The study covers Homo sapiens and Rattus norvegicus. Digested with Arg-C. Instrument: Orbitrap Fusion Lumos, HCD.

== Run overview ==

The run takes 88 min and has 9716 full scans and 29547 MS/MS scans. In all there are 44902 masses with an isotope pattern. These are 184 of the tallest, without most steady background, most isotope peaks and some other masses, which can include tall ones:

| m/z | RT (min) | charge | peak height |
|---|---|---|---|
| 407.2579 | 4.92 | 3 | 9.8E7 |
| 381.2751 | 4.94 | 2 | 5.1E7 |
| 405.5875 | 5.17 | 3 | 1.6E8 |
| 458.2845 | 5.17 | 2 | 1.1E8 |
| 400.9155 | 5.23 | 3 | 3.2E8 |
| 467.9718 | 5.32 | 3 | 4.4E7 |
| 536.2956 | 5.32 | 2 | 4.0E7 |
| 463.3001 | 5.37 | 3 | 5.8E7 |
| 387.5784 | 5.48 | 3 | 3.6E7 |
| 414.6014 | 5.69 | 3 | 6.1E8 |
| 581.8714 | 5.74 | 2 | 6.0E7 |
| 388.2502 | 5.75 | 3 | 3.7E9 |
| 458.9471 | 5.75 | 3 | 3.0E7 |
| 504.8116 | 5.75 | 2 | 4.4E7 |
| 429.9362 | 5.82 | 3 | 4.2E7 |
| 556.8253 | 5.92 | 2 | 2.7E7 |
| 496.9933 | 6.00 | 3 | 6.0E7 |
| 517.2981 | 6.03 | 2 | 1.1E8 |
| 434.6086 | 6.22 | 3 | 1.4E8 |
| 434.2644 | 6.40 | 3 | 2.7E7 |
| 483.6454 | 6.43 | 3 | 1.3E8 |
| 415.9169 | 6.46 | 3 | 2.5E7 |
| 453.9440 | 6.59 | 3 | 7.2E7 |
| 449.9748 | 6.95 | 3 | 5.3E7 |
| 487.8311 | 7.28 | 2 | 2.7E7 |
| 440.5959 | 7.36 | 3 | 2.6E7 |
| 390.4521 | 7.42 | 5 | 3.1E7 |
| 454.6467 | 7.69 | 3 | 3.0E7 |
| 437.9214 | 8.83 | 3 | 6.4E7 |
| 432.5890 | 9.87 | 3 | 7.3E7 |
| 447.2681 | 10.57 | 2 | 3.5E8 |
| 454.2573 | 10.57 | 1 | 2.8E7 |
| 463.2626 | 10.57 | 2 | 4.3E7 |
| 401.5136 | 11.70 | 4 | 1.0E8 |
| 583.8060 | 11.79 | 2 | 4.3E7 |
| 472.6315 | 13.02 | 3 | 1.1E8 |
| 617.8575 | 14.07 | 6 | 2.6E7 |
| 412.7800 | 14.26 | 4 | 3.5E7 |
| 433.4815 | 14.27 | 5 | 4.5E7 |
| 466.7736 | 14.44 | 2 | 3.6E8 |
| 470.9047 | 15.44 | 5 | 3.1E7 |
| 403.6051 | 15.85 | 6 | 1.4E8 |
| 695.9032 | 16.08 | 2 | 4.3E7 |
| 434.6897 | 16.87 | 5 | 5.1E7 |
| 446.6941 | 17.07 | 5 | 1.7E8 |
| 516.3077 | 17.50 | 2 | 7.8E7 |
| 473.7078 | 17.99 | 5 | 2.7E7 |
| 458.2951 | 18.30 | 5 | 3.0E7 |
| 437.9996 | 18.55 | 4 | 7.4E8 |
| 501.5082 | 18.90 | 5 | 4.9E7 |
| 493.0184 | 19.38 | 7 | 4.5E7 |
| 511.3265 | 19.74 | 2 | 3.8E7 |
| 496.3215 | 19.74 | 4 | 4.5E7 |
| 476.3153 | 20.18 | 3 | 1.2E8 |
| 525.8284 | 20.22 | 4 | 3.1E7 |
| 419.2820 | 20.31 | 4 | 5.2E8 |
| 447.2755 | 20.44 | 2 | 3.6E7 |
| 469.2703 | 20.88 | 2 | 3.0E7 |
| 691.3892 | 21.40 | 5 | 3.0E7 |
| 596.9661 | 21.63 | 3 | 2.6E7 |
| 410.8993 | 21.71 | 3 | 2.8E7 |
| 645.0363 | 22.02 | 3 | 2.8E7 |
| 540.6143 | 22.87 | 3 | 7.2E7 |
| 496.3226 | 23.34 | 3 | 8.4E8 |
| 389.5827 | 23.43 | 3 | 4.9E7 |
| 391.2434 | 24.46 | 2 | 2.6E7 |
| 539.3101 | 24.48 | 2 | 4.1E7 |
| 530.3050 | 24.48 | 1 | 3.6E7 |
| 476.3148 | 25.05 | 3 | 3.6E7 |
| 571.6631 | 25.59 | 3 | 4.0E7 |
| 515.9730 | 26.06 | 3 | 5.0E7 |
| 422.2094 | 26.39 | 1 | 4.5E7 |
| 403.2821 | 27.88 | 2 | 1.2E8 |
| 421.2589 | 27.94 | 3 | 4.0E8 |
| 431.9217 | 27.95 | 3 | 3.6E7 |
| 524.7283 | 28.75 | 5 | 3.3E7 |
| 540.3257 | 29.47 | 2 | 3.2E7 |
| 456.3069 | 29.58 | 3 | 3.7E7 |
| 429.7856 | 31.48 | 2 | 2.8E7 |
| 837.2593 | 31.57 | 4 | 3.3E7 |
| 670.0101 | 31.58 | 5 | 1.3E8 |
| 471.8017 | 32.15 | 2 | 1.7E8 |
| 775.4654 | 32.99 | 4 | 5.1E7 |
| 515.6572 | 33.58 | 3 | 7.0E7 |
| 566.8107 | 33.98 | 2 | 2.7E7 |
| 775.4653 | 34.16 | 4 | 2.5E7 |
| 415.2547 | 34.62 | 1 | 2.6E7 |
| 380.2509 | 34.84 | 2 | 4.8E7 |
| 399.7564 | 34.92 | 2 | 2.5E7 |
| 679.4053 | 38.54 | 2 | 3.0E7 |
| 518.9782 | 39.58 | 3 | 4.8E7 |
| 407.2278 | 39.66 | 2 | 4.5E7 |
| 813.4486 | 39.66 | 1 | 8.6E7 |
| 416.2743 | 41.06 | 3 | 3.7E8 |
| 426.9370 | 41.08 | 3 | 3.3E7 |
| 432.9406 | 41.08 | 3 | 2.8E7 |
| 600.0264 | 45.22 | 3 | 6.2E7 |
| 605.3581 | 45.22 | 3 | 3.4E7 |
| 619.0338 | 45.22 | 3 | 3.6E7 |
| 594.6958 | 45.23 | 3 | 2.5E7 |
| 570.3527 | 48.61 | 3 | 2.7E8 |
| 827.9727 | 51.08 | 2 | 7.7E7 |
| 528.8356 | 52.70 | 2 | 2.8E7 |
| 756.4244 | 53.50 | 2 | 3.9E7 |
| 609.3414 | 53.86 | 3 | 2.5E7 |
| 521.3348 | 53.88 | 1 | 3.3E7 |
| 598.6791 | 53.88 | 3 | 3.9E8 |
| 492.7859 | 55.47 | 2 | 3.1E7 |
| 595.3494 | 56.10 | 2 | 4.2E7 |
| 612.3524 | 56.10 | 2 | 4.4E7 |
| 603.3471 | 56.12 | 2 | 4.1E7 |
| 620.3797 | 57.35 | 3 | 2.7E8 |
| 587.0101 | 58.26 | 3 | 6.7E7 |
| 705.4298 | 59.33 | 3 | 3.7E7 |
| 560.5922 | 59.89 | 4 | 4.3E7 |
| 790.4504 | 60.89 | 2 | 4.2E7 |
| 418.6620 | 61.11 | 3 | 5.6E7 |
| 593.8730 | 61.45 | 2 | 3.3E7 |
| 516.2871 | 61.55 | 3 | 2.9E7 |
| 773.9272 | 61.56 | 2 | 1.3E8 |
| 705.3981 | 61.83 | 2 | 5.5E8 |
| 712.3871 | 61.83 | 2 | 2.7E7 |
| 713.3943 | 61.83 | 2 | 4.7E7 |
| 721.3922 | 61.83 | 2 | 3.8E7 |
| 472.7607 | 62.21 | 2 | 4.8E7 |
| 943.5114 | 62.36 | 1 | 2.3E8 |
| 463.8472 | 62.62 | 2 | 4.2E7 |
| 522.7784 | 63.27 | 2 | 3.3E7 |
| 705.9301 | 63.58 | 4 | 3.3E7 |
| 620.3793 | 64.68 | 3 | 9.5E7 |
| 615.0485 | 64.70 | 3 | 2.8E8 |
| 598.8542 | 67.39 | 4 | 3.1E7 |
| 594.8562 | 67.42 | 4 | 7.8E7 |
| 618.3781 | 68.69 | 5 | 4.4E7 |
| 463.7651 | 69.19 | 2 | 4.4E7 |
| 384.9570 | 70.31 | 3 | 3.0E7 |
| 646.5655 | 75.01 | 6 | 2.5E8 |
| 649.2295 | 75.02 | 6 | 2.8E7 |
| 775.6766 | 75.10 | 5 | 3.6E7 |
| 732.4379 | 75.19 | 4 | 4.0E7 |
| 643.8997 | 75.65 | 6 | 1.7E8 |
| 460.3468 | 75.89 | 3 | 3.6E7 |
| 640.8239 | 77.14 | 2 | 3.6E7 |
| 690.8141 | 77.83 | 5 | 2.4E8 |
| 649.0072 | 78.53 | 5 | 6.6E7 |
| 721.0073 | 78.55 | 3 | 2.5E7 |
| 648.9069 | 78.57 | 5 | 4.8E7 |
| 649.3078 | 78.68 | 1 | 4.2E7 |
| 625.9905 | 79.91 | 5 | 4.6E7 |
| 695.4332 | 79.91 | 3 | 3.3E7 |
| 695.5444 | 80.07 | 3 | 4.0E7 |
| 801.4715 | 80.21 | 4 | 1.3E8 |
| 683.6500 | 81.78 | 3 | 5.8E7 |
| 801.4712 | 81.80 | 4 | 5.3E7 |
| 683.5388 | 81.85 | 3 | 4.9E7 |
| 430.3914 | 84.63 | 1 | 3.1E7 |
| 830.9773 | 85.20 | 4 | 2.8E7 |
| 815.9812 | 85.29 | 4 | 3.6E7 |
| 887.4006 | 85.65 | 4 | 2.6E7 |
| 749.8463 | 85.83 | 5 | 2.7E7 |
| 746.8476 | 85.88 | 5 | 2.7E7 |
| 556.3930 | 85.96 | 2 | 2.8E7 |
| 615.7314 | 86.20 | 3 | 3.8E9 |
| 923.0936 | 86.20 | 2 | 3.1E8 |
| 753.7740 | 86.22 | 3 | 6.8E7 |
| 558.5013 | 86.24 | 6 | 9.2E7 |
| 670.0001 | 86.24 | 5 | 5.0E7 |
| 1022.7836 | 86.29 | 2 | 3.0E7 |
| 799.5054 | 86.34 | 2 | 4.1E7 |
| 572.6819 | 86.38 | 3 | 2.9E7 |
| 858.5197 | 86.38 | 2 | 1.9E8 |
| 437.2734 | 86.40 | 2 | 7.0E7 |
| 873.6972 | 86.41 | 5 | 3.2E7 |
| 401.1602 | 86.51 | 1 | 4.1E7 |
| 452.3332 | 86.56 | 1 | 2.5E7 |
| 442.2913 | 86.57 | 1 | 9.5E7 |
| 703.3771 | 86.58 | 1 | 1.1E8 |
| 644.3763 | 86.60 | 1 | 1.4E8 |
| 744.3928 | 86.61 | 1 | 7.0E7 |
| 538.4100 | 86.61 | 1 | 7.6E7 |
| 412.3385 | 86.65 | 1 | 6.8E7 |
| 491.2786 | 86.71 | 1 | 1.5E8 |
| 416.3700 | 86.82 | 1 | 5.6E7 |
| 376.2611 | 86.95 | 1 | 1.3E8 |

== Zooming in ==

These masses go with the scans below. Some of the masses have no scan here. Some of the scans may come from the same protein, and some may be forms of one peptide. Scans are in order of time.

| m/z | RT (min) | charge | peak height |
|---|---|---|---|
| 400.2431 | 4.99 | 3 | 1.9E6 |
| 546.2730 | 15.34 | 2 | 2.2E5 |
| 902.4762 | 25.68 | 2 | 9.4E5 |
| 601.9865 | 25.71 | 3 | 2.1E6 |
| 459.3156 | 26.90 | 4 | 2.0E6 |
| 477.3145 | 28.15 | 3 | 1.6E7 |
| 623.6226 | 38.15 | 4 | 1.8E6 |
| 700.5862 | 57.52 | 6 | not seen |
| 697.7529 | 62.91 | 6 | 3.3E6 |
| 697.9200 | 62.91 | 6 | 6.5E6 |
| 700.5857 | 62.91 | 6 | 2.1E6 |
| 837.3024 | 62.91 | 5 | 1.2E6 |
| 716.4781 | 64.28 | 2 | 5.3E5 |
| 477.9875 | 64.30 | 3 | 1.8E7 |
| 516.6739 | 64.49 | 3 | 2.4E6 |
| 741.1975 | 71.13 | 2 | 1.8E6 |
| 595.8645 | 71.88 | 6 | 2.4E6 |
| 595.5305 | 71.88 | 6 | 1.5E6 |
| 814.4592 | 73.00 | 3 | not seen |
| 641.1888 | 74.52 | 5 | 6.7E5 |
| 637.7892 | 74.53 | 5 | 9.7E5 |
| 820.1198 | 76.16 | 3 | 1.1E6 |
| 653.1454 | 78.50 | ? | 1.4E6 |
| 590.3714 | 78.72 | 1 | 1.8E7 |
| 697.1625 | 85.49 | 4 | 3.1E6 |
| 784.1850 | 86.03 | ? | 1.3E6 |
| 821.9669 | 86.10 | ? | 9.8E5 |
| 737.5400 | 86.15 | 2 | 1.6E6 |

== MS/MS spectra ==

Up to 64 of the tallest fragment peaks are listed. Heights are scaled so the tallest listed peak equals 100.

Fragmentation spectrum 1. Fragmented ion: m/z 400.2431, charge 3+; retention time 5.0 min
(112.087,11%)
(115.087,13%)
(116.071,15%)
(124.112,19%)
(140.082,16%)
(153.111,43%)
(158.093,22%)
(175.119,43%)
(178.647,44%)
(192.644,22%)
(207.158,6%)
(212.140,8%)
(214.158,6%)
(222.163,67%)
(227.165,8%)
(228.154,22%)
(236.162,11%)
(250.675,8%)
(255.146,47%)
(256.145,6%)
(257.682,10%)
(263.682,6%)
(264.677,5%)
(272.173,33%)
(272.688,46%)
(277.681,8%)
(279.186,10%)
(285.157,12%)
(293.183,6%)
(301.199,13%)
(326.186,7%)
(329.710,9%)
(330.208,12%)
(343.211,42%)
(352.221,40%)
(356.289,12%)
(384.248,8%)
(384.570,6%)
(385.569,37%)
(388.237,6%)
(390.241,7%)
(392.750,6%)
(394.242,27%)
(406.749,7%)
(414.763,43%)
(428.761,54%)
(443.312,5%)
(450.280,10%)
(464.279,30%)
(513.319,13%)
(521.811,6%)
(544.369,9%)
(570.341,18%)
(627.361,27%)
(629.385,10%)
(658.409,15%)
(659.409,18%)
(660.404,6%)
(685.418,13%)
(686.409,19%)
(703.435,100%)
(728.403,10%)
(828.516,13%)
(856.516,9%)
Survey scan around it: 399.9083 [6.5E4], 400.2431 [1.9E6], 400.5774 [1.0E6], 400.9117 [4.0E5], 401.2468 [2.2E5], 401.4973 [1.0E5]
Candidates:
  (tmt)-TAVQNLAPR (probable)
From: Isoform 3 of Polyadenylate-binding protein 4 (PABPC4, Q13310-3, Homo sapiens) (or a close relative)
Assignments: imm. R-NH3 112.09 | y1-NH3 158.09 | y1 175.12 | y2-NH3 255.15 | y2 272.17 | y3-NH3 326.19 | y3 343.21 | b2-H2O 384.25 | parent-H2O³⁺ 394.24 | y5 570.34 | b4 629.39 | a6 828.52 | b6 856.52

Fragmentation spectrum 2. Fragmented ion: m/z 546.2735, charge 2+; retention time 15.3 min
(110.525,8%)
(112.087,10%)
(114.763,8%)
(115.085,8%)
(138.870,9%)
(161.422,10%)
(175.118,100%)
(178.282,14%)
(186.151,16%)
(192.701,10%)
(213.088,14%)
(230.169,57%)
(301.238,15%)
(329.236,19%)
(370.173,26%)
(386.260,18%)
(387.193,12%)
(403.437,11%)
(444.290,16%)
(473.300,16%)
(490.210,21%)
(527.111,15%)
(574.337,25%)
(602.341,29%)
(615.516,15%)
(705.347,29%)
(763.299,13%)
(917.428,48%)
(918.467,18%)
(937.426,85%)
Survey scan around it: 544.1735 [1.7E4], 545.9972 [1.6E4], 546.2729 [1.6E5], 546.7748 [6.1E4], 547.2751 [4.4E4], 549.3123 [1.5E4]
Candidates:
  [+229.1629]-VGSECPDR (probable)
From: Isoform 3 of Polyadenylate-binding protein 4 (PABPC4, Q13310-3, Homo sapiens) (or a close relative)
Assignments: imm. R-NH3 112.09 | y1 175.12 | int. PD 213.09 | cleaved tag 230.17 | a1 301.24 | b1 329.24 | y3-NH3 370.17 | b2 386.26 | y3 387.19 | b3 473.30 | y4 490.21 | a4 574.34 | b4 602.34 | b5 705.35 | y7 763.30 | b7 917.43

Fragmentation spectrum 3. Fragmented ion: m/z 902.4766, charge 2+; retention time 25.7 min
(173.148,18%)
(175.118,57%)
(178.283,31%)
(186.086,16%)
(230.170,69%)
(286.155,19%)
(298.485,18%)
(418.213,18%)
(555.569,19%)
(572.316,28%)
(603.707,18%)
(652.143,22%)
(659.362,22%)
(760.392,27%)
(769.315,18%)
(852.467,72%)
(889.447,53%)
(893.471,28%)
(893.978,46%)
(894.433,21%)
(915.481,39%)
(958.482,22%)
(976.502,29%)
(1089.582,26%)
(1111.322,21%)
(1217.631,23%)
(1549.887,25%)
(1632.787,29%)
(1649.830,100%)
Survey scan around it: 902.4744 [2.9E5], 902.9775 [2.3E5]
Candidates:
  (tmt)-NK(succ)STESLQANVQR (probable)
From: Large ribosomal subunit protein eL13 (RPL13, P26373, Homo sapiens)
Assignments: y1 175.12 | cleaved tag 230.17 | y2-NH3 286.16 | b2 572.32 | b3 659.36 | b4 760.39 | b5 889.45 | parent-H2O²⁺ 893.47 | parent-NH3²⁺ 893.98 | b6-H2O 958.48 | b7 1089.58 | b8 1217.63

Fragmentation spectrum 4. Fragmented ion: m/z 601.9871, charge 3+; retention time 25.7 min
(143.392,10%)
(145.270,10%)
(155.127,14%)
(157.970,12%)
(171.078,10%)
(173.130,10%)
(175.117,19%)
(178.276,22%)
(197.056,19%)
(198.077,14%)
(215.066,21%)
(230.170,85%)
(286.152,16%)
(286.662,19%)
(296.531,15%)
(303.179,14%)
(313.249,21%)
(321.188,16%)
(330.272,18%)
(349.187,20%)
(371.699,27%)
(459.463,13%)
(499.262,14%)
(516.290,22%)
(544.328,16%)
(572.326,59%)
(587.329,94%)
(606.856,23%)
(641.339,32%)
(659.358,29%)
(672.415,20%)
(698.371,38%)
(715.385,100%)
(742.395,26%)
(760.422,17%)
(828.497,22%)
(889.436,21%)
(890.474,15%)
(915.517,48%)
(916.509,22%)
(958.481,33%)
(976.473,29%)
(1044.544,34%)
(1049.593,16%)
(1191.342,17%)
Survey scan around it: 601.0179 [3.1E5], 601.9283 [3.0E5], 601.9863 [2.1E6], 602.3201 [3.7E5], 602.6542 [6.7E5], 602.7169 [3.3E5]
Same neutral mass as scan 3, in a different charge state and at about the same time. The peaks in common include scan 3's b2, b3, b5 and y1.
Candidates:
  (tmt)-NK(succ)STESLQANVQR (probable)
From: Large ribosomal subunit protein eL13 (RPL13, P26373, Homo sapiens)
Assignments: y1 175.12 | cleaved tag 230.17 | y2-NH3 286.15 | b2²⁺ 286.66 | y2 303.18 | b4-H2O²⁺ 371.70 | y4-NH3 499.26 | y4 516.29 | a2 544.33 | b2 572.33 | y5 587.33 | b3-H2O 641.34 | b3 659.36 | y6-NH3 698.37 | y6 715.39 | b4-H2O 742.40 | b5 889.44 | y8 915.52 | b6-H2O 958.48 | b6 976.47 | y9 1044.54

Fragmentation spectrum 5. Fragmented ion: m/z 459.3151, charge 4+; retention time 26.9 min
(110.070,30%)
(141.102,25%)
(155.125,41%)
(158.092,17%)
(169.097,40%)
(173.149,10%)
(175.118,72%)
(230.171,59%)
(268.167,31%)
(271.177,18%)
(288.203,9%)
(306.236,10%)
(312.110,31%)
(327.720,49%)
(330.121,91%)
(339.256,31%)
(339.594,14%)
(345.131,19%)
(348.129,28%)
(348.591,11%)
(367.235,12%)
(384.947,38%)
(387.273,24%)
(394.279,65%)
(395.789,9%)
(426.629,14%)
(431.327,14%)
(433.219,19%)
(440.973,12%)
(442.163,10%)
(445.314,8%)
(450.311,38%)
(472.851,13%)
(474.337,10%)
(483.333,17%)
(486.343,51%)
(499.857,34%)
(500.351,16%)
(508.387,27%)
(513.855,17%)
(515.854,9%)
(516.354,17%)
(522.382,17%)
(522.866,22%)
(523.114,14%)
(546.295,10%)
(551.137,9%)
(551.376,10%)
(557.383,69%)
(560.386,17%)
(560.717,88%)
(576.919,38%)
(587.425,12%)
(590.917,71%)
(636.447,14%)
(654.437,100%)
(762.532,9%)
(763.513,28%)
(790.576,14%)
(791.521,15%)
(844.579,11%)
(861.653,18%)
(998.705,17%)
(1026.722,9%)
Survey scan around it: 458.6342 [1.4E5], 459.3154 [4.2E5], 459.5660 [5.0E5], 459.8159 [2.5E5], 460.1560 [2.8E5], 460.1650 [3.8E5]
Candidates:
  (tmt)-K(tmt)K(tmt)VHPAVVIR (secure)
From: Large ribosomal subunit protein uL14 (RPL23, P62829, Homo sapiens)
Assignments: imm. H 110.07 | int. PA-CO 141.10 | y1-NH3 158.09 | int. PA 169.10 | y1 175.12 | cleaved tag 230.17 | int. PAV 268.17 | y2-NH3 271.18 | y2 288.20 | y6²⁺ 327.72 | b3³⁺ 348.59 | int. PAVV 367.24 | y3 387.27 | b4³⁺ 394.28 | b5³⁺ 426.63 | b6³⁺ 450.31 | b2²⁺ 472.85 | b7³⁺ 483.33 | y4 486.34 | b8³⁺ 516.35 | b3²⁺ 522.38 | y5 557.38 | b1 587.43 | b4²⁺ 590.92 | y6 654.44 | b3-NH3 1026.72

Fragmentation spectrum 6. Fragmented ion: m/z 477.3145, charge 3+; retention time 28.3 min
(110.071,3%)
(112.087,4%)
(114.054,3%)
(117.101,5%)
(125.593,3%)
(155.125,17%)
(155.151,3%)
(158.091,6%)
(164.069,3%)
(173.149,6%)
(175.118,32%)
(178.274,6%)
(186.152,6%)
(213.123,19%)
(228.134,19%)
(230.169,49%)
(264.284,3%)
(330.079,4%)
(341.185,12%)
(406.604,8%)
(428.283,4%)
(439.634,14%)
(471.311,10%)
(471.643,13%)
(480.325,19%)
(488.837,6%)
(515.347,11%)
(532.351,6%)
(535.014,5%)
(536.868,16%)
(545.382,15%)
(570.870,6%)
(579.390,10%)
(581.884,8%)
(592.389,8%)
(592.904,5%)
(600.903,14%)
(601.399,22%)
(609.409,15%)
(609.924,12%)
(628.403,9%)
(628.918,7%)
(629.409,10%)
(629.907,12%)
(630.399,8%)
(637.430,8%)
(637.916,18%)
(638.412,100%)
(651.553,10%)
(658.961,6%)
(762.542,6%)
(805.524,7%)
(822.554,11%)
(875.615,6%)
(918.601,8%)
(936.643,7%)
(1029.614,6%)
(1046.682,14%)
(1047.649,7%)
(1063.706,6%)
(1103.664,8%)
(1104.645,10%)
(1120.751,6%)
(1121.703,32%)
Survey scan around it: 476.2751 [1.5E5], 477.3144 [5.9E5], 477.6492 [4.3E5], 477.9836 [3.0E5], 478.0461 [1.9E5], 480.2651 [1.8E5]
Candidates:
  (ac)-AVQISK(tmt)K(tmt)R (secure)
From: Small ribosomal subunit protein uS3 (RPS3, P23396, Homo sapiens)
Assignments: imm. R-NH3 112.09 | b1 114.05 | y1-NH3 158.09 | y1 175.12 | b2 213.12 | cleaved tag 230.17 | b3 341.19 | parent-H2O³⁺ 471.31 | parent-NH3³⁺ 471.64 | y4-NH3²⁺ 480.33 | y4²⁺ 488.84 | y2-NH3 515.35 | y5-NH3²⁺ 536.87 | y5²⁺ 545.38 | y6-NH3²⁺ 600.90 | y6²⁺ 609.41 | b7²⁺ 628.40

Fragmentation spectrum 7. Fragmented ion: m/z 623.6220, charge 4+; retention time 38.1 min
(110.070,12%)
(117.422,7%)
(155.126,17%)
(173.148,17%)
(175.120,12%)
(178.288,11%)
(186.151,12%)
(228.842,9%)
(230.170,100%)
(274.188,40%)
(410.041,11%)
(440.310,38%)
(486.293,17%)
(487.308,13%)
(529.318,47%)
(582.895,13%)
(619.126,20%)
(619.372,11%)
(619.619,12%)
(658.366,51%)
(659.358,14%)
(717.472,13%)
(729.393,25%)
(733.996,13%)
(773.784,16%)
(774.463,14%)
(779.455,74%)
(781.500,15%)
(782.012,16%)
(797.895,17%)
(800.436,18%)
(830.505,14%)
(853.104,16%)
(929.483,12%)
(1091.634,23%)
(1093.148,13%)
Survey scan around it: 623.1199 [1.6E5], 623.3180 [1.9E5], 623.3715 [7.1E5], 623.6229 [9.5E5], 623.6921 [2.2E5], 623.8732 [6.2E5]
Candidates:
  (tmt)-AK(succ)EAAEQDVEK(tmt)K(tmt)K(tmt) via the M+1 peak (probable)
From: Large ribosomal subunit protein eL13 (RPL13, P26373, Homo sapiens)
Assignments: cleaved tag 230.17 | y5³⁺ 440.31 | b2 529.32 | b3 658.37 | y6²⁺ 717.47 | b4 729.39 | y7²⁺ 781.50 | b5 800.44 | b6 929.48

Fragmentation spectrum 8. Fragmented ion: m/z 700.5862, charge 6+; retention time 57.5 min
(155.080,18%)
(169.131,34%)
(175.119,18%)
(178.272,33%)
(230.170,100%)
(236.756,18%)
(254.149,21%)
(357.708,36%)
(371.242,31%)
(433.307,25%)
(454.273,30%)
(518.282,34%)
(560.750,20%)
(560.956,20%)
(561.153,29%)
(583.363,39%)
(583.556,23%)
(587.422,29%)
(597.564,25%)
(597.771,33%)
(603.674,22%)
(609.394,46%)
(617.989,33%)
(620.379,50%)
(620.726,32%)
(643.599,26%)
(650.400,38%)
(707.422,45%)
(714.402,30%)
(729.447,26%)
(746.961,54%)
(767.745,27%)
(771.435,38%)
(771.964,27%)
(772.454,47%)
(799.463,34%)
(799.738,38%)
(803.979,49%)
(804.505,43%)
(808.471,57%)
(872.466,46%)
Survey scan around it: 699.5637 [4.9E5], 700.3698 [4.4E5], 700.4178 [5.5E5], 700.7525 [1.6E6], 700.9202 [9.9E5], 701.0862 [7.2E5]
Candidates:
  (tmt)-K(tmt)PSAPK(tmt)K(tmt)GDSSAEELK(tmt)LATQLTGPVM(ox)PVR via the M+1 peak (probable)
From: Large ribosomal subunit protein eL13 (RPL13, P26373, Homo sapiens)
Assignments: y1 175.12 | cleaved tag 230.17 | y6²⁺ 357.71 | y3 371.24 | y4 518.28 | b1 587.42 | b9³⁺ 609.39 | y6-CH4SO 650.40 | y7-CH4SO 707.42 | y6 714.40 | y8-CH4SO 808.47 | y8 872.47

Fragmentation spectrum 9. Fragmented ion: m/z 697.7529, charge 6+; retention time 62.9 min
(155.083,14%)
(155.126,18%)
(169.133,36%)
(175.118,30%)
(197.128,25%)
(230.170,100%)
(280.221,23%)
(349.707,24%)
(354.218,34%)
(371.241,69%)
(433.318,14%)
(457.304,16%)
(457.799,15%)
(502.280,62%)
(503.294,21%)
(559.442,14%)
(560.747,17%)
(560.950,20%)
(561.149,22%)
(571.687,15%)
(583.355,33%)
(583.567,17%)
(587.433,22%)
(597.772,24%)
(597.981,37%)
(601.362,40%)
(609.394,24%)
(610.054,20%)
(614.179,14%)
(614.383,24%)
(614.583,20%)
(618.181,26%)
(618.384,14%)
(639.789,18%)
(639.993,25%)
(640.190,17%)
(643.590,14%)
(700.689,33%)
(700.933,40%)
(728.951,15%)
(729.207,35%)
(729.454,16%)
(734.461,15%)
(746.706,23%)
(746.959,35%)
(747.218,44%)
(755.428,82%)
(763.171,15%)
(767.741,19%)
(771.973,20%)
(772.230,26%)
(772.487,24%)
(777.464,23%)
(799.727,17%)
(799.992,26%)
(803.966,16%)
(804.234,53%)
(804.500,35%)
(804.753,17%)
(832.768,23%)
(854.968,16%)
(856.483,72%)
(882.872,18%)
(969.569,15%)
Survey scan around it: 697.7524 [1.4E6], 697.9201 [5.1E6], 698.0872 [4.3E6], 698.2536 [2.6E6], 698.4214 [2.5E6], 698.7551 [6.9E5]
Candidates:
  (tmt)-K(tmt)PSAPK(tmt)K(tmt)GDSSAEELK(tmt)LATQLTGPVMPVR (probable)
From: Large ribosomal subunit protein eL13 (RPL13, P26373, Homo sapiens)
Assignments: y1 175.12 | cleaved tag 230.17 | y6²⁺ 349.71 | y3-NH3 354.22 | y3 371.24 | y4 502.28 | a1 559.44 | b1 587.43 | y5 601.36 | b9³⁺ 609.39 | y15³⁺ 618.38 | y7 755.43 | y8 856.48 | y9 969.57

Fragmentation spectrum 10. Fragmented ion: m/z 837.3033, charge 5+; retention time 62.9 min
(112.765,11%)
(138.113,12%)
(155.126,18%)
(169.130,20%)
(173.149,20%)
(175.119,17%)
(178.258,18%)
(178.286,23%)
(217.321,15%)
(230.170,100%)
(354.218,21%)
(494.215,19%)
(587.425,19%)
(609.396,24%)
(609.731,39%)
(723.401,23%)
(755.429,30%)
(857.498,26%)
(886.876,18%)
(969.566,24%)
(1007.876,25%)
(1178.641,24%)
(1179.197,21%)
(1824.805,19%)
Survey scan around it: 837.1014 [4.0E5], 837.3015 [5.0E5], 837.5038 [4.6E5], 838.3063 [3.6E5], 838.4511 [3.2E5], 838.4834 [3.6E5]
Candidates:
  (tmt)-K(tmt)PSAPK(tmt)K(tmt)GDSSAEELK(tmt)LATQLTGPVMPVR via the M+1 peak (uncertain)
From: Large ribosomal subunit protein eL13 (RPL13, P26373, Homo sapiens), if the peptide is right
Assignments: y1 175.12 | cleaved tag 230.17 | y3-NH3 354.22 | b1 587.43 | b9³⁺ 609.40 | b9³⁺ M+1 609.73 | y7 755.43 | y9 969.57 | y20²⁺ 1178.64

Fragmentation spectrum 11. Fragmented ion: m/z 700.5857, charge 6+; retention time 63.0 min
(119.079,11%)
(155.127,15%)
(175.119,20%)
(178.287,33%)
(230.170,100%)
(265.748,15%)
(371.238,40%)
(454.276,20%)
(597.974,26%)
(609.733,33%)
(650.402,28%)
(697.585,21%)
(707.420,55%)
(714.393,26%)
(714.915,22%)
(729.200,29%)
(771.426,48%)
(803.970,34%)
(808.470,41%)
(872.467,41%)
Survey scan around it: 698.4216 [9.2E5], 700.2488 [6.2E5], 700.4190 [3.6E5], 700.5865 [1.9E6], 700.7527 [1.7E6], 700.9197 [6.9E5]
Candidates:
  (tmt)-K(tmt)PSAPK(tmt)K(tmt)GDSSAEELK(tmt)LATQLTGPVM(ox)PVR via the M+1 peak (uncertain)
From: Large ribosomal subunit protein eL13 (RPL13, P26373, Homo sapiens), if the peptide is right
Assignments: y1 175.12 | cleaved tag 230.17 | y3 371.24 | y4-CH4SO 454.28 | parent-NH3⁶⁺ 697.59 | y7-CH4SO 707.42 | y6 714.39 | y7 771.43 | y8-CH4SO 808.47 | y8 872.47

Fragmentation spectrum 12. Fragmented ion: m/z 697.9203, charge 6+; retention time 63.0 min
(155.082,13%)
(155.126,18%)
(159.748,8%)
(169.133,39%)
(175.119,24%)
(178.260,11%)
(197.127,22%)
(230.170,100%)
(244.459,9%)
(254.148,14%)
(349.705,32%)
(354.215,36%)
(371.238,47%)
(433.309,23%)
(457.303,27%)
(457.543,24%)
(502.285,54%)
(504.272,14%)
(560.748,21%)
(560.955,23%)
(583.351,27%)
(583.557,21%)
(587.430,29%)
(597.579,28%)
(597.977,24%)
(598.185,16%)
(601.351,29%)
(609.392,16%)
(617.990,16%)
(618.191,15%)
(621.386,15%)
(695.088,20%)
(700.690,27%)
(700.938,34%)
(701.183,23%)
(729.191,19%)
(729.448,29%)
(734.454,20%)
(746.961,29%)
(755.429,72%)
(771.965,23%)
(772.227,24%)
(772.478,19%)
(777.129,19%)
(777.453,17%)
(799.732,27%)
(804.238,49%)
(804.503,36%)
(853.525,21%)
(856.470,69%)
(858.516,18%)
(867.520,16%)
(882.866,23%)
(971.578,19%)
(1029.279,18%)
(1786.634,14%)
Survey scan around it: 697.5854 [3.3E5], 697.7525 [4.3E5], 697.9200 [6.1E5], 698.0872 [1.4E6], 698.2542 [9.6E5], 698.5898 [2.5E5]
Candidates:
  (tmt)-K(tmt)PSAPK(tmt)K(tmt)GDSSAEELK(tmt)LATQLTGPVMPVR via the M+1 peak (probable)
From: Large ribosomal subunit protein eL13 (RPL13, P26373, Homo sapiens)
Assignments: y1 175.12 | cleaved tag 230.17 | y6²⁺ 349.71 | y3-NH3 354.22 | y3 371.24 | y4 502.29 | b1 587.43 | y5 601.35 | b9³⁺ 609.39 | y7 755.43 | b14³⁺ 777.13 | y8 856.47

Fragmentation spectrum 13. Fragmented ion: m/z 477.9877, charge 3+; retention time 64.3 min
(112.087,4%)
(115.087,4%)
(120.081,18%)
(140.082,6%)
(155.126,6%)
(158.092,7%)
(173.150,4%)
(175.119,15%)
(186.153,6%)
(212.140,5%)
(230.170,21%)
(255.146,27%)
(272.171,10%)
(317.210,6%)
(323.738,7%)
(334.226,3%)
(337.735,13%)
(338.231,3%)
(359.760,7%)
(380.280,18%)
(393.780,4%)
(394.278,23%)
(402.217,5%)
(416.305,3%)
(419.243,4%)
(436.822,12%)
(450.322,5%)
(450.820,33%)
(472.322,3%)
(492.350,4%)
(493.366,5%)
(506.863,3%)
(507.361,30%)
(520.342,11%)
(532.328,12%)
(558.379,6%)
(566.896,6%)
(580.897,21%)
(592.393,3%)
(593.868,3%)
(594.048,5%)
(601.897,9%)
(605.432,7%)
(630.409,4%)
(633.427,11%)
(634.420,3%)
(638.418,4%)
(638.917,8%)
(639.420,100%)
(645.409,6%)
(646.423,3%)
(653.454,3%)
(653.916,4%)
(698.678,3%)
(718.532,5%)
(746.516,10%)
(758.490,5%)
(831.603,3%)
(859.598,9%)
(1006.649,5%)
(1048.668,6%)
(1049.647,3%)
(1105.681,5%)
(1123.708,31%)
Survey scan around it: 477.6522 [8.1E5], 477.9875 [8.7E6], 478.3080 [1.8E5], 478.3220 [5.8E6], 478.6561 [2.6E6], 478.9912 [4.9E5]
Candidates:
  (tmt)-SK(tmt)LILFPR (secure)
From: Large ribosomal subunit protein eL13 (RPL13, P26373, Homo sapiens)
Assignments: imm. R-NH3 112.09 | imm. F 120.08 | y1-NH3 158.09 | y1 175.12 | cleaved tag 230.17 | y2-NH3 255.15 | y2 272.17 | b2²⁺ 337.74 | b3²⁺ 394.28 | y3-NH3 402.22 | y3 419.24 | b4²⁺ 450.82 | b5²⁺ 507.36 | y4 532.33 | y7²⁺ 558.38 | b6²⁺ 580.90 | y5 645.41 | y6 758.49

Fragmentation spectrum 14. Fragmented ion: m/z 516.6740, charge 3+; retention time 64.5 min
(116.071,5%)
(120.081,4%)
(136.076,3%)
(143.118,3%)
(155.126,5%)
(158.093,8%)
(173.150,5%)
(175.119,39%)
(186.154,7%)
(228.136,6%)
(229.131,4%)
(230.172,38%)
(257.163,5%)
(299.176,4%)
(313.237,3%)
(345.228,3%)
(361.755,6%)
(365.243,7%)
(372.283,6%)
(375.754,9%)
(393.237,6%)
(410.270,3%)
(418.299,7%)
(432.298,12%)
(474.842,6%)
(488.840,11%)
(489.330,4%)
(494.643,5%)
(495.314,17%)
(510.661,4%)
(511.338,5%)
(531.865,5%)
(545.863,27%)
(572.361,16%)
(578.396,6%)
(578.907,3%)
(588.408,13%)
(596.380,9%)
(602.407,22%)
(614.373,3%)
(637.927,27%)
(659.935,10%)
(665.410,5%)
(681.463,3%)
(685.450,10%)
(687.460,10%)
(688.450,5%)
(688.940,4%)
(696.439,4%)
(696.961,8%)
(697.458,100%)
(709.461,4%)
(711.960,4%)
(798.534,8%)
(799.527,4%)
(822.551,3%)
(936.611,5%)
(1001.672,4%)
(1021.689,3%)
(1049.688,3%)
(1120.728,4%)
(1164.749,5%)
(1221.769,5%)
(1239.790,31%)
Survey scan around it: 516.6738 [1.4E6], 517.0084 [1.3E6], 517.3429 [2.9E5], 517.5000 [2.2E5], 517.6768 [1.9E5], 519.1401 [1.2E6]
Candidates:
  (tmt)-YK(tmt)LLGGLAVR (secure)
From: Small ribosomal subunit protein uS3 (RPS3, P23396, Homo sapiens)
Assignments: imm. Y 136.08 | y1-NH3 158.09 | y1 175.12 | int. LGG 228.14 | cleaved tag 230.17 | y2-NH3 257.16 | int. GGLA 299.18 | y3 345.23 | a1 365.24 | b2²⁺ 375.75 | b1 393.24 | b3²⁺ 432.30 | b4²⁺ 488.84 | b6²⁺ 545.86 | y6 572.36 | y9²⁺ 578.40 | b7²⁺ 602.41 | b8²⁺ 637.93 | y7 685.45 | b9²⁺ 687.46 | y8 798.53

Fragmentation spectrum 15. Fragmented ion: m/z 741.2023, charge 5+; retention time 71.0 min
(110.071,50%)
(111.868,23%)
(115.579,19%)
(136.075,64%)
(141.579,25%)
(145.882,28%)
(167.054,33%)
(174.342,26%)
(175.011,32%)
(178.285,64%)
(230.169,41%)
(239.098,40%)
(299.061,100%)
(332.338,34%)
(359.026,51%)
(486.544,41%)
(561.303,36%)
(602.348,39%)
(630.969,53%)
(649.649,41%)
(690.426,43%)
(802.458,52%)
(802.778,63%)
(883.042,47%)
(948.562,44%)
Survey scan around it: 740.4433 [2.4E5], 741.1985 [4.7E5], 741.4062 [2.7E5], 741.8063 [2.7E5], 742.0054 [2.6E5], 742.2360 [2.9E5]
Candidates:
  (tmt)-AK(tmt)SMK(tmt)FVDGLMIHSGDPVNYYVDTAVR via the M+1 peak (outside chance)
  (tmt)-AK(tmt)SMK(tmt)FVDGLMIHSGDPVN(deam)YYVDTAVR (outside chance)
A deamidated peptide is hard to tell from a heavier isotope of the unmodified one.
From: Small ribosomal subunit protein uS3 (RPS3, P23396, Homo sapiens), if the peptide is right
Assignments, taking the likeliest candidate: imm. H 110.07 | imm. Y 136.08 | cleaved tag 230.17 | y5 561.30 | b16³⁺ 802.46 | b10²⁺ 883.04 | b11²⁺ 948.56

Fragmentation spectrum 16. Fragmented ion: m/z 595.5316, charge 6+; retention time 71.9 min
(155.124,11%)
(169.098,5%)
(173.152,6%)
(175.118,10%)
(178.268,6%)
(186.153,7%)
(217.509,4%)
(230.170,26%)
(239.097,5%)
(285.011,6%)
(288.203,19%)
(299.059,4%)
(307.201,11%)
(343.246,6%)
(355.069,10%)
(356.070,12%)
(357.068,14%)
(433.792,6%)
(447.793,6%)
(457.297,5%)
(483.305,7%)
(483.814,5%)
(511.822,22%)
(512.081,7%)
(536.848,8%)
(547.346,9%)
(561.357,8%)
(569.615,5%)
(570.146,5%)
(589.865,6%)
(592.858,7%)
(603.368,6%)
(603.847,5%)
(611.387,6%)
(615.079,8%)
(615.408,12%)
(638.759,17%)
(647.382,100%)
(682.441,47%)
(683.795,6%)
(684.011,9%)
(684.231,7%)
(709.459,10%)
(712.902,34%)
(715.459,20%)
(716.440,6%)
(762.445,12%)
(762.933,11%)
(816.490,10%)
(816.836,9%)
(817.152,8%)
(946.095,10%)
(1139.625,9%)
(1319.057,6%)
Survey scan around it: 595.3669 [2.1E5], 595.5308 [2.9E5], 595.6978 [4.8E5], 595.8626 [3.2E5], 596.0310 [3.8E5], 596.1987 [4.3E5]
Candidates:
  (tmt)-LNRLPAAGVGDMVMATVK(tmt)K(tmt)GK(tmt)PELR (secure)
From: Large ribosomal subunit protein uL14 (RPL23, P62829, Homo sapiens)
Assignments: int. PA 169.10 | y1 175.12 | cleaved tag 230.17 | y2 288.20 | b3²⁺ 307.20 | b6²⁺ 447.79 | b2 457.30 | b7²⁺ 483.31 | b8²⁺ 511.82 | b9²⁺ 561.36 | b10²⁺ 589.87 | y10³⁺ 615.08 | y10³⁺ M+1 615.41 | y11³⁺ 638.76 | b11²⁺ 647.38 | y12³⁺ 682.44 | b4-NH3 709.46 | b12²⁺ 712.90 | y13³⁺ 715.46 | b13²⁺ 762.45 | y16³⁺ 816.49

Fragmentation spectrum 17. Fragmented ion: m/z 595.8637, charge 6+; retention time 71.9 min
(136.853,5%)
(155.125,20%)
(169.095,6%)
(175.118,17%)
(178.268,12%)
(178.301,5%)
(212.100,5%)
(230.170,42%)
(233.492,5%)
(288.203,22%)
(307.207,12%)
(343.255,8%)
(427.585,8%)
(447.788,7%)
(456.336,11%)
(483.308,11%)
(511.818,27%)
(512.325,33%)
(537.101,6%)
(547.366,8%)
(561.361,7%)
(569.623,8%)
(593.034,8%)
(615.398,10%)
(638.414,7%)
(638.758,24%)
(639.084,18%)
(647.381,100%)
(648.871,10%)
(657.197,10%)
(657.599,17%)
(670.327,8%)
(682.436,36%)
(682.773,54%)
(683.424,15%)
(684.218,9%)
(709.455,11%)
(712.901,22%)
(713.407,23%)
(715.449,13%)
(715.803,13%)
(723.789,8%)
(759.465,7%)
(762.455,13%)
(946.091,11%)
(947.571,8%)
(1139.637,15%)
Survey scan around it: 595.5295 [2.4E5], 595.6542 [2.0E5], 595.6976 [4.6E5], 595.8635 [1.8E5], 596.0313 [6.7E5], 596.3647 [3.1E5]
Candidates:
  (tmt)-LNRLPAAGVGDMVMATVK(tmt)K(tmt)GK(tmt)PELR via the M+2 peak (secure)
From: Large ribosomal subunit protein uL14 (RPL23, P62829, Homo sapiens)
Assignments: y1 175.12 | cleaved tag 230.17 | y2 288.20 | b3²⁺ 307.21 | b1 343.26 | b6²⁺ 447.79 | b7²⁺ 483.31 | b8²⁺ 511.82 | b9²⁺ 561.36 | y11³⁺ 638.76 | b11²⁺ 647.38 | y12³⁺ 682.44 | y12³⁺ M+1 682.77 | b4-NH3 709.46 | b12²⁺ 712.90 | b12²⁺ M+1 713.41 | y13³⁺ 715.45

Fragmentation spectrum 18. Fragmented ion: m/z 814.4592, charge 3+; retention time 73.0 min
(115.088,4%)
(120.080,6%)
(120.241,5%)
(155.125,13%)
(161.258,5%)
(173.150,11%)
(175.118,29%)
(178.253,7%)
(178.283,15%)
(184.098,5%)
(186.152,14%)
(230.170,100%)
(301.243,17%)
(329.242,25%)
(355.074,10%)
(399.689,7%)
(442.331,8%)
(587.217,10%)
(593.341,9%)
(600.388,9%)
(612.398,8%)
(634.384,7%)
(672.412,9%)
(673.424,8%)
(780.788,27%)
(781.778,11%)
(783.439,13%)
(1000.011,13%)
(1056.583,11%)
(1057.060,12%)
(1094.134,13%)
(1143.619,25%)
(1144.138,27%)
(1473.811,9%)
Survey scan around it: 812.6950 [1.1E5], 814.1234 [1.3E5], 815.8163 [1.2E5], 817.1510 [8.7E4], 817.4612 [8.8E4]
Candidates:
  (tmt)-VITEEEK(succ)NFK(tmt)AFASLR via the M+1 peak (uncertain)
From: Large ribosomal subunit protein eL13 (RPL13, P26373, Homo sapiens), if the peptide is right
Assignments: imm. F 120.08 | y1 175.12 | cleaved tag 230.17 | a1 301.24 | b1 329.24 | b2 442.33 | y5 593.34 | b4 672.41 | b5-H2O 783.44 | y14²⁺ 1000.01

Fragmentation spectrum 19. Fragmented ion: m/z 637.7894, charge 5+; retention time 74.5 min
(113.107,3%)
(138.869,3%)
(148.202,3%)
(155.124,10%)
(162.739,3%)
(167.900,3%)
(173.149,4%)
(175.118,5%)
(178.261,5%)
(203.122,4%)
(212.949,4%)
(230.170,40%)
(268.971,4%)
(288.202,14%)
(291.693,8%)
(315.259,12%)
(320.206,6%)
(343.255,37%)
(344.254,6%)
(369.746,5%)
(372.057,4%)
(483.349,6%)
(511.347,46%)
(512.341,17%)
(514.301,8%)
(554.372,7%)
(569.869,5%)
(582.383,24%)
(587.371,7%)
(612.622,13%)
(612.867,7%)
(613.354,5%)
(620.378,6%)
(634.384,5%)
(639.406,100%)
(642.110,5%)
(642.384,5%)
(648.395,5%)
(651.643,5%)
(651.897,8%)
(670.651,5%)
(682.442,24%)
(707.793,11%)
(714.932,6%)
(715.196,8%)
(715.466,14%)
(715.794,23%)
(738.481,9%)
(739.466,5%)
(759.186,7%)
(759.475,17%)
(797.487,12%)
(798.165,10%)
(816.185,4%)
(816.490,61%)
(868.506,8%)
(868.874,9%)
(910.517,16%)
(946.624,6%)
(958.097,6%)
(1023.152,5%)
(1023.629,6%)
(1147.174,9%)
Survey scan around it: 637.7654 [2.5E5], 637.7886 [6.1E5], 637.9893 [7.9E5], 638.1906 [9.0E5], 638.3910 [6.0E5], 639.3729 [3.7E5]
Compared with scan 16, the neutral mass is about 383.24 Da lighter. The peaks in common include that scan's y1, y2, y12³⁺, y13³⁺ and y16³⁺.
Candidates:
  (tmt)-LPAAGVGDMVMATVK(tmt)K(tmt)GK(tmt)PELR (secure)
From: Large ribosomal subunit protein uL14 (RPL23, P62829, Homo sapiens)
Assignments: y1 175.12 | cleaved tag 230.17 | y2 288.20 | a1 315.26 | b1 343.26 | a3 483.35 | b3 511.35 | int. GK(tmt)P 512.34 | y4 514.30 | b4 582.38 | parent-NH3⁵⁺ 634.38 | b5 639.41 | y12³⁺ 682.44 | y13³⁺ 715.47 | y13³⁺ M+1 715.79 | b6 738.48 | y15³⁺ 797.49 | y16³⁺ 816.49 | y18³⁺ 868.51 | b8 910.52 | y12²⁺ 1023.15

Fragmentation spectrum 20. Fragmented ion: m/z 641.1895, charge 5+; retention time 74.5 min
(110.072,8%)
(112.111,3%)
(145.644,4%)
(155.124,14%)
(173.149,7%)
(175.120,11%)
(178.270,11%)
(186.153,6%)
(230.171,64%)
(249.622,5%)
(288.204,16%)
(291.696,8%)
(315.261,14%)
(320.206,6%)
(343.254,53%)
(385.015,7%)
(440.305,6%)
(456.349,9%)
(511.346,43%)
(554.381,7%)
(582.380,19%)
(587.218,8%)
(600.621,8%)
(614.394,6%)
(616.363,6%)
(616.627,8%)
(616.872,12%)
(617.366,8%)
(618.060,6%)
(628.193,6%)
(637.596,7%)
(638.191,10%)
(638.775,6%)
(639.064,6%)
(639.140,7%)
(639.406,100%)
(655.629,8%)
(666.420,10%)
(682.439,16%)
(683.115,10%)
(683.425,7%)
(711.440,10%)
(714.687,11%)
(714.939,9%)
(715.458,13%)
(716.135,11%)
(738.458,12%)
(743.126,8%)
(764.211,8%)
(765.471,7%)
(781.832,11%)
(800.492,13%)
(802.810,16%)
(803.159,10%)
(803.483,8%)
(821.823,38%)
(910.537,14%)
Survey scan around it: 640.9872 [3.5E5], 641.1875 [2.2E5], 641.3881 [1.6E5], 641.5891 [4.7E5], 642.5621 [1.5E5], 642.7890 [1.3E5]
Candidates:
  (tmt)-LPAAGVGDMVM(ox)ATVK(tmt)K(tmt)GK(tmt)PELR via the M+1 peak (uncertain)
  (tmt)-LPAAGVGDM(ox)VMATVK(tmt)K(tmt)GK(tmt)PELR via the M+1 peak (uncertain)
Positional isomers that this scan does not fully resolve.
From: Large ribosomal subunit protein uL14 (RPL23, P62829, Homo sapiens)
Assignments, taking the likeliest candidate: y1 175.12 | cleaved tag 230.17 | y2 288.20 | a1 315.26 | b1 343.25 | b2 440.31 | b3 511.35 | b4 582.38 | parent-CH4SO⁵⁺ 628.19 | b5 639.41 | b6 738.46 | y15³⁺ 802.81 | y16³⁺ 821.82 | b8 910.54

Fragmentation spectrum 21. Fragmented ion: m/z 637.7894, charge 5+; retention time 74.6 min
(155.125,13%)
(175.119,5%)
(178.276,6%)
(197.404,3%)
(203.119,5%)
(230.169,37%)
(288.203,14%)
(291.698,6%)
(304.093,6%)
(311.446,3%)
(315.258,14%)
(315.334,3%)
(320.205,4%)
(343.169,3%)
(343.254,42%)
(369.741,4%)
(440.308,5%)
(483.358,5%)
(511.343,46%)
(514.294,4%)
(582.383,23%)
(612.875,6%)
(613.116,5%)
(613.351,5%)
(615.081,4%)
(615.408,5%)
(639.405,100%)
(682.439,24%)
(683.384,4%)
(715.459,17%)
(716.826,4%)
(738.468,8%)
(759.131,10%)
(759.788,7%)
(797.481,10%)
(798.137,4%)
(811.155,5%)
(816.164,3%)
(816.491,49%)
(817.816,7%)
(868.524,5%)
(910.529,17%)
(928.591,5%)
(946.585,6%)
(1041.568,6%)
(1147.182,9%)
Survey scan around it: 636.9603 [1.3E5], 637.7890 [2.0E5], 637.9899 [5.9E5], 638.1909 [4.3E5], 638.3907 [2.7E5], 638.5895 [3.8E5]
Same precursor as scan 19 and at about the same time. The peaks in common include scan 19's y1, y2, y4, y12³⁺, y13³⁺, y15³⁺, y16³⁺ and y18³⁺.
Candidates:
  (tmt)-LPAAGVGDMVMATVK(tmt)K(tmt)GK(tmt)PELR (secure)
From: Large ribosomal subunit protein uL14 (RPL23, P62829, Homo sapiens)
Assignments: y1 175.12 | cleaved tag 230.17 | y2 288.20 | a1 315.26 | b1 343.25 | b2 440.31 | a3 483.36 | b3 511.34 | y4 514.29 | b4 582.38 | y10³⁺ 615.08 | b5 639.41 | y12³⁺ 682.44 | y13³⁺ 715.46 | b6 738.47 | y14³⁺ 759.13 | y15³⁺ 797.48 | y16³⁺ 816.49 | y18³⁺ 868.52 | b8 910.53 | y6 928.59 | b9 1041.57

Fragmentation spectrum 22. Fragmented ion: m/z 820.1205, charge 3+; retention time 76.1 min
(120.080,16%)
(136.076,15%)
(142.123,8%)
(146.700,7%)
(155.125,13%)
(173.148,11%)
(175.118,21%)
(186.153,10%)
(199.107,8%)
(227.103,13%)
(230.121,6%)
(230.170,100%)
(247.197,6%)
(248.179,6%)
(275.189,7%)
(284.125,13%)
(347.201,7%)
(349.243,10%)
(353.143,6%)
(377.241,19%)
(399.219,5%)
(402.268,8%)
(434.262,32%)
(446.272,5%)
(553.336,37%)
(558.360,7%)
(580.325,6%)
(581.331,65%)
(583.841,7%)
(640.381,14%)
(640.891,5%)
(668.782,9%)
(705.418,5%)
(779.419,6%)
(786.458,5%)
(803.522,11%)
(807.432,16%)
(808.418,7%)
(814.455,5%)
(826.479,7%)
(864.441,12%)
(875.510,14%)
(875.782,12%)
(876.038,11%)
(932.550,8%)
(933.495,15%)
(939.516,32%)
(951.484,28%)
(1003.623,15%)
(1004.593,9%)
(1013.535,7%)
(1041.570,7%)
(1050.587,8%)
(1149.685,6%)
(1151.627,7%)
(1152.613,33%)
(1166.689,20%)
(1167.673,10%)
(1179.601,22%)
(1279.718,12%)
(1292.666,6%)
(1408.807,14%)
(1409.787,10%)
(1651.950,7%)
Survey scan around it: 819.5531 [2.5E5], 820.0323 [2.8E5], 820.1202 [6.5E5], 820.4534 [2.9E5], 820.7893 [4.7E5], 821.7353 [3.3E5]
Candidates:
  (tmt)-FGFPEGSVELYAEK(tmt)VATR (secure)
From: Small ribosomal subunit protein uS3 (RPS3, P23396, Homo sapiens)
Assignments: imm. F 120.08 | imm. Y 136.08 | y1 175.12 | int. PE-CO 199.11 | int. PE 227.10 | cleaved tag 230.17 | int. PEG 284.13 | y3 347.20 | a1 349.24 | b1 377.24 | y5²⁺ 402.27 | b2 434.26 | y4 446.27 | a3 553.34 | b3 581.33 | y8²⁺ 583.84 | y9²⁺ 640.38 | y5 803.52 | b5 807.43 | parent-NH3³⁺ 814.46 | y13²⁺ 826.48 | b6 864.44 | y15²⁺ 939.52 | b7 951.48 | y7 1003.62 | y17²⁺ 1041.57 | y8 1166.69 | b9 1179.60 | b10 1292.67 | y10 1408.81 | y13 1651.95

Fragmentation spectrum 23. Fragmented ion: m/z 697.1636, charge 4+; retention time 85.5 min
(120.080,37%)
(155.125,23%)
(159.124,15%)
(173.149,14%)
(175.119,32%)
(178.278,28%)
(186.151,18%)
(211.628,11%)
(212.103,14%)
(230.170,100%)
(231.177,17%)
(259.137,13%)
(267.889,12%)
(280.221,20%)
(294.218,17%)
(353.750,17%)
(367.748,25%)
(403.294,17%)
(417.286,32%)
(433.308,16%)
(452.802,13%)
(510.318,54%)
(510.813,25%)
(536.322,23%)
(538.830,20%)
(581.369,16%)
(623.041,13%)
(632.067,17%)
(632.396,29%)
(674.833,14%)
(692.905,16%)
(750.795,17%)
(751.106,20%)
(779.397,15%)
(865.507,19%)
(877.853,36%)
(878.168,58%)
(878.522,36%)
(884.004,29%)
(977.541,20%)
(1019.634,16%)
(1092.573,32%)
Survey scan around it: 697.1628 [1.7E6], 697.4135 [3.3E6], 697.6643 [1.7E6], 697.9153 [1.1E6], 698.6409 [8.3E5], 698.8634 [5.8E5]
Candidates:
  (tmt)-K(tmt)FVADGIFK(tmt)AELNEFLTR (secure)
From: Small ribosomal subunit protein uS3 (RPS3, P23396, Homo sapiens)
Assignments: imm. F 120.08 | y1 175.12 | cleaved tag 230.17 | y2-NH3 259.14 | b1²⁺ 294.22 | b2²⁺ 367.75 | b3²⁺ 417.29 | b4²⁺ 452.80 | b5²⁺ 510.32 | y4 536.32 | b6²⁺ 538.83 | parent-NH3⁴⁺ 692.91 | y6 779.40 | y13²⁺ 884.00 | b5 1019.63 | y9 1092.57

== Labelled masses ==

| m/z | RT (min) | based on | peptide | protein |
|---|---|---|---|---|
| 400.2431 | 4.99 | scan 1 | (tmt)-TAVQNLAPR | PABPC4 (or a close relative) |
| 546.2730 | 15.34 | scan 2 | [+229.1629]-VGSECPDR | PABPC4 (or a close relative) |
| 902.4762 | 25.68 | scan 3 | (tmt)-NK(succ)STESLQANVQR | RPL13 |
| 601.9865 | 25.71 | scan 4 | (tmt)-NK(succ)STESLQANVQR | RPL13 |
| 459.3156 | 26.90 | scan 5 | (tmt)-K(tmt)K(tmt)VHPAVVIR | RPL23 |
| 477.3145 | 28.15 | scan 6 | (ac)-AVQISK(tmt)K(tmt)R | RPS3 |
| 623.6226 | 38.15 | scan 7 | (tmt)-AK(succ)EAAEQDVEK(tmt)K(tmt)K(tmt) via the M+1 peak | RPL13 |
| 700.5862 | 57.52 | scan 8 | (tmt)-K(tmt)PSAPK(tmt)K(tmt)GDSSAEELK(tmt)LATQLTGPVM(ox)PVR via the M+1 peak | RPL13 |
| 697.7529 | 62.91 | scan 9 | (tmt)-K(tmt)PSAPK(tmt)K(tmt)GDSSAEELK(tmt)LATQLTGPVMPVR | RPL13 |
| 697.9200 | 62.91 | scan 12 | (tmt)-K(tmt)PSAPK(tmt)K(tmt)GDSSAEELK(tmt)LATQLTGPVMPVR via the M+1 peak | RPL13 |
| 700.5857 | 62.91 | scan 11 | (tmt)-K(tmt)PSAPK(tmt)K(tmt)GDSSAEELK(tmt)LATQLTGPVM(ox)PVR via the M+1 peak (uncertain) | RPL13, if the peptide is right |
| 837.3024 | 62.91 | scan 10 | (tmt)-K(tmt)PSAPK(tmt)K(tmt)GDSSAEELK(tmt)LATQLTGPVMPVR via the M+1 peak (uncertain) | RPL13, if the peptide is right |
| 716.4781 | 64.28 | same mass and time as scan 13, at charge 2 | (tmt)-SK(tmt)LILFPR | RPL13 |
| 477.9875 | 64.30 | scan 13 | (tmt)-SK(tmt)LILFPR | RPL13 |
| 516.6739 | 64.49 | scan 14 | (tmt)-YK(tmt)LLGGLAVR | RPS3 |
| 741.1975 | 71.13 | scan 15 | (tmt)-AK(tmt)SMK(tmt)FVDGLMIHSGDPVNYYVDTAVR via the M+1 peak (only a guess) | RPS3, if the peptide is right |
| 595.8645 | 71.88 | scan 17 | (tmt)-LNRLPAAGVGDMVMATVK(tmt)K(tmt)GK(tmt)PELR via the M+2 peak | RPL23 |
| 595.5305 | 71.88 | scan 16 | (tmt)-LNRLPAAGVGDMVMATVK(tmt)K(tmt)GK(tmt)PELR | RPL23 |
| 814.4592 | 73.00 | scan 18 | (tmt)-VITEEEK(succ)NFK(tmt)AFASLR via the M+1 peak (only a guess) | RPL13, if the peptide is right |
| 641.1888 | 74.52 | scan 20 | (tmt)-LPAAGVGDMVM(ox)ATVK(tmt)K(tmt)GK(tmt)PELR via the M+1 peak (site uncertain) | RPL23 |
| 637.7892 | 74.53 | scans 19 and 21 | (tmt)-LPAAGVGDMVMATVK(tmt)K(tmt)GK(tmt)PELR | RPL23 |
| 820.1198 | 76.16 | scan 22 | (tmt)-FGFPEGSVELYAEK(tmt)VATR | RPS3 |
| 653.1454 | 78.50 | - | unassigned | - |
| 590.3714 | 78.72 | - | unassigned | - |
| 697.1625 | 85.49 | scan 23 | (tmt)-K(tmt)FVADGIFK(tmt)AELNEFLTR | RPS3 |
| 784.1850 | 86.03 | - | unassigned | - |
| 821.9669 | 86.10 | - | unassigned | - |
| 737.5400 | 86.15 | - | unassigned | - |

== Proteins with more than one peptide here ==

- Scans 1 and 2: 2 peptides of Isoform 3 of Polyadenylate-binding protein 4 (PABPC4, Q13310-3, Homo sapiens). These scans cover residues 484-491 and 517-525 of its 660 residues. Each could also come from a close relative.
- Scans 3, 4, 7, 8, 9, 12 and 13: 4 peptides of Large ribosomal subunit protein eL13 (RPL13, P26373, Homo sapiens). These scans cover residues 104-116, 122-158 and 199-211 of its 211 residues. Scans 10, 11 and 18 may belong here too.
- Scans 5, 16, 17, 19, 20 and 21: 3 peptides of Large ribosomal subunit protein uL14 (RPL23, P62829, Homo sapiens). These scans cover residues 49-83 of its 140 residues.
- Scans 6, 14, 22 and 23: 4 peptides of Small ribosomal subunit protein uS3 (RPS3, P23396, Homo sapiens). These scans cover residues 2-27, 77-94 and 107-116 of its 243 residues. Scan 15 may belong here too.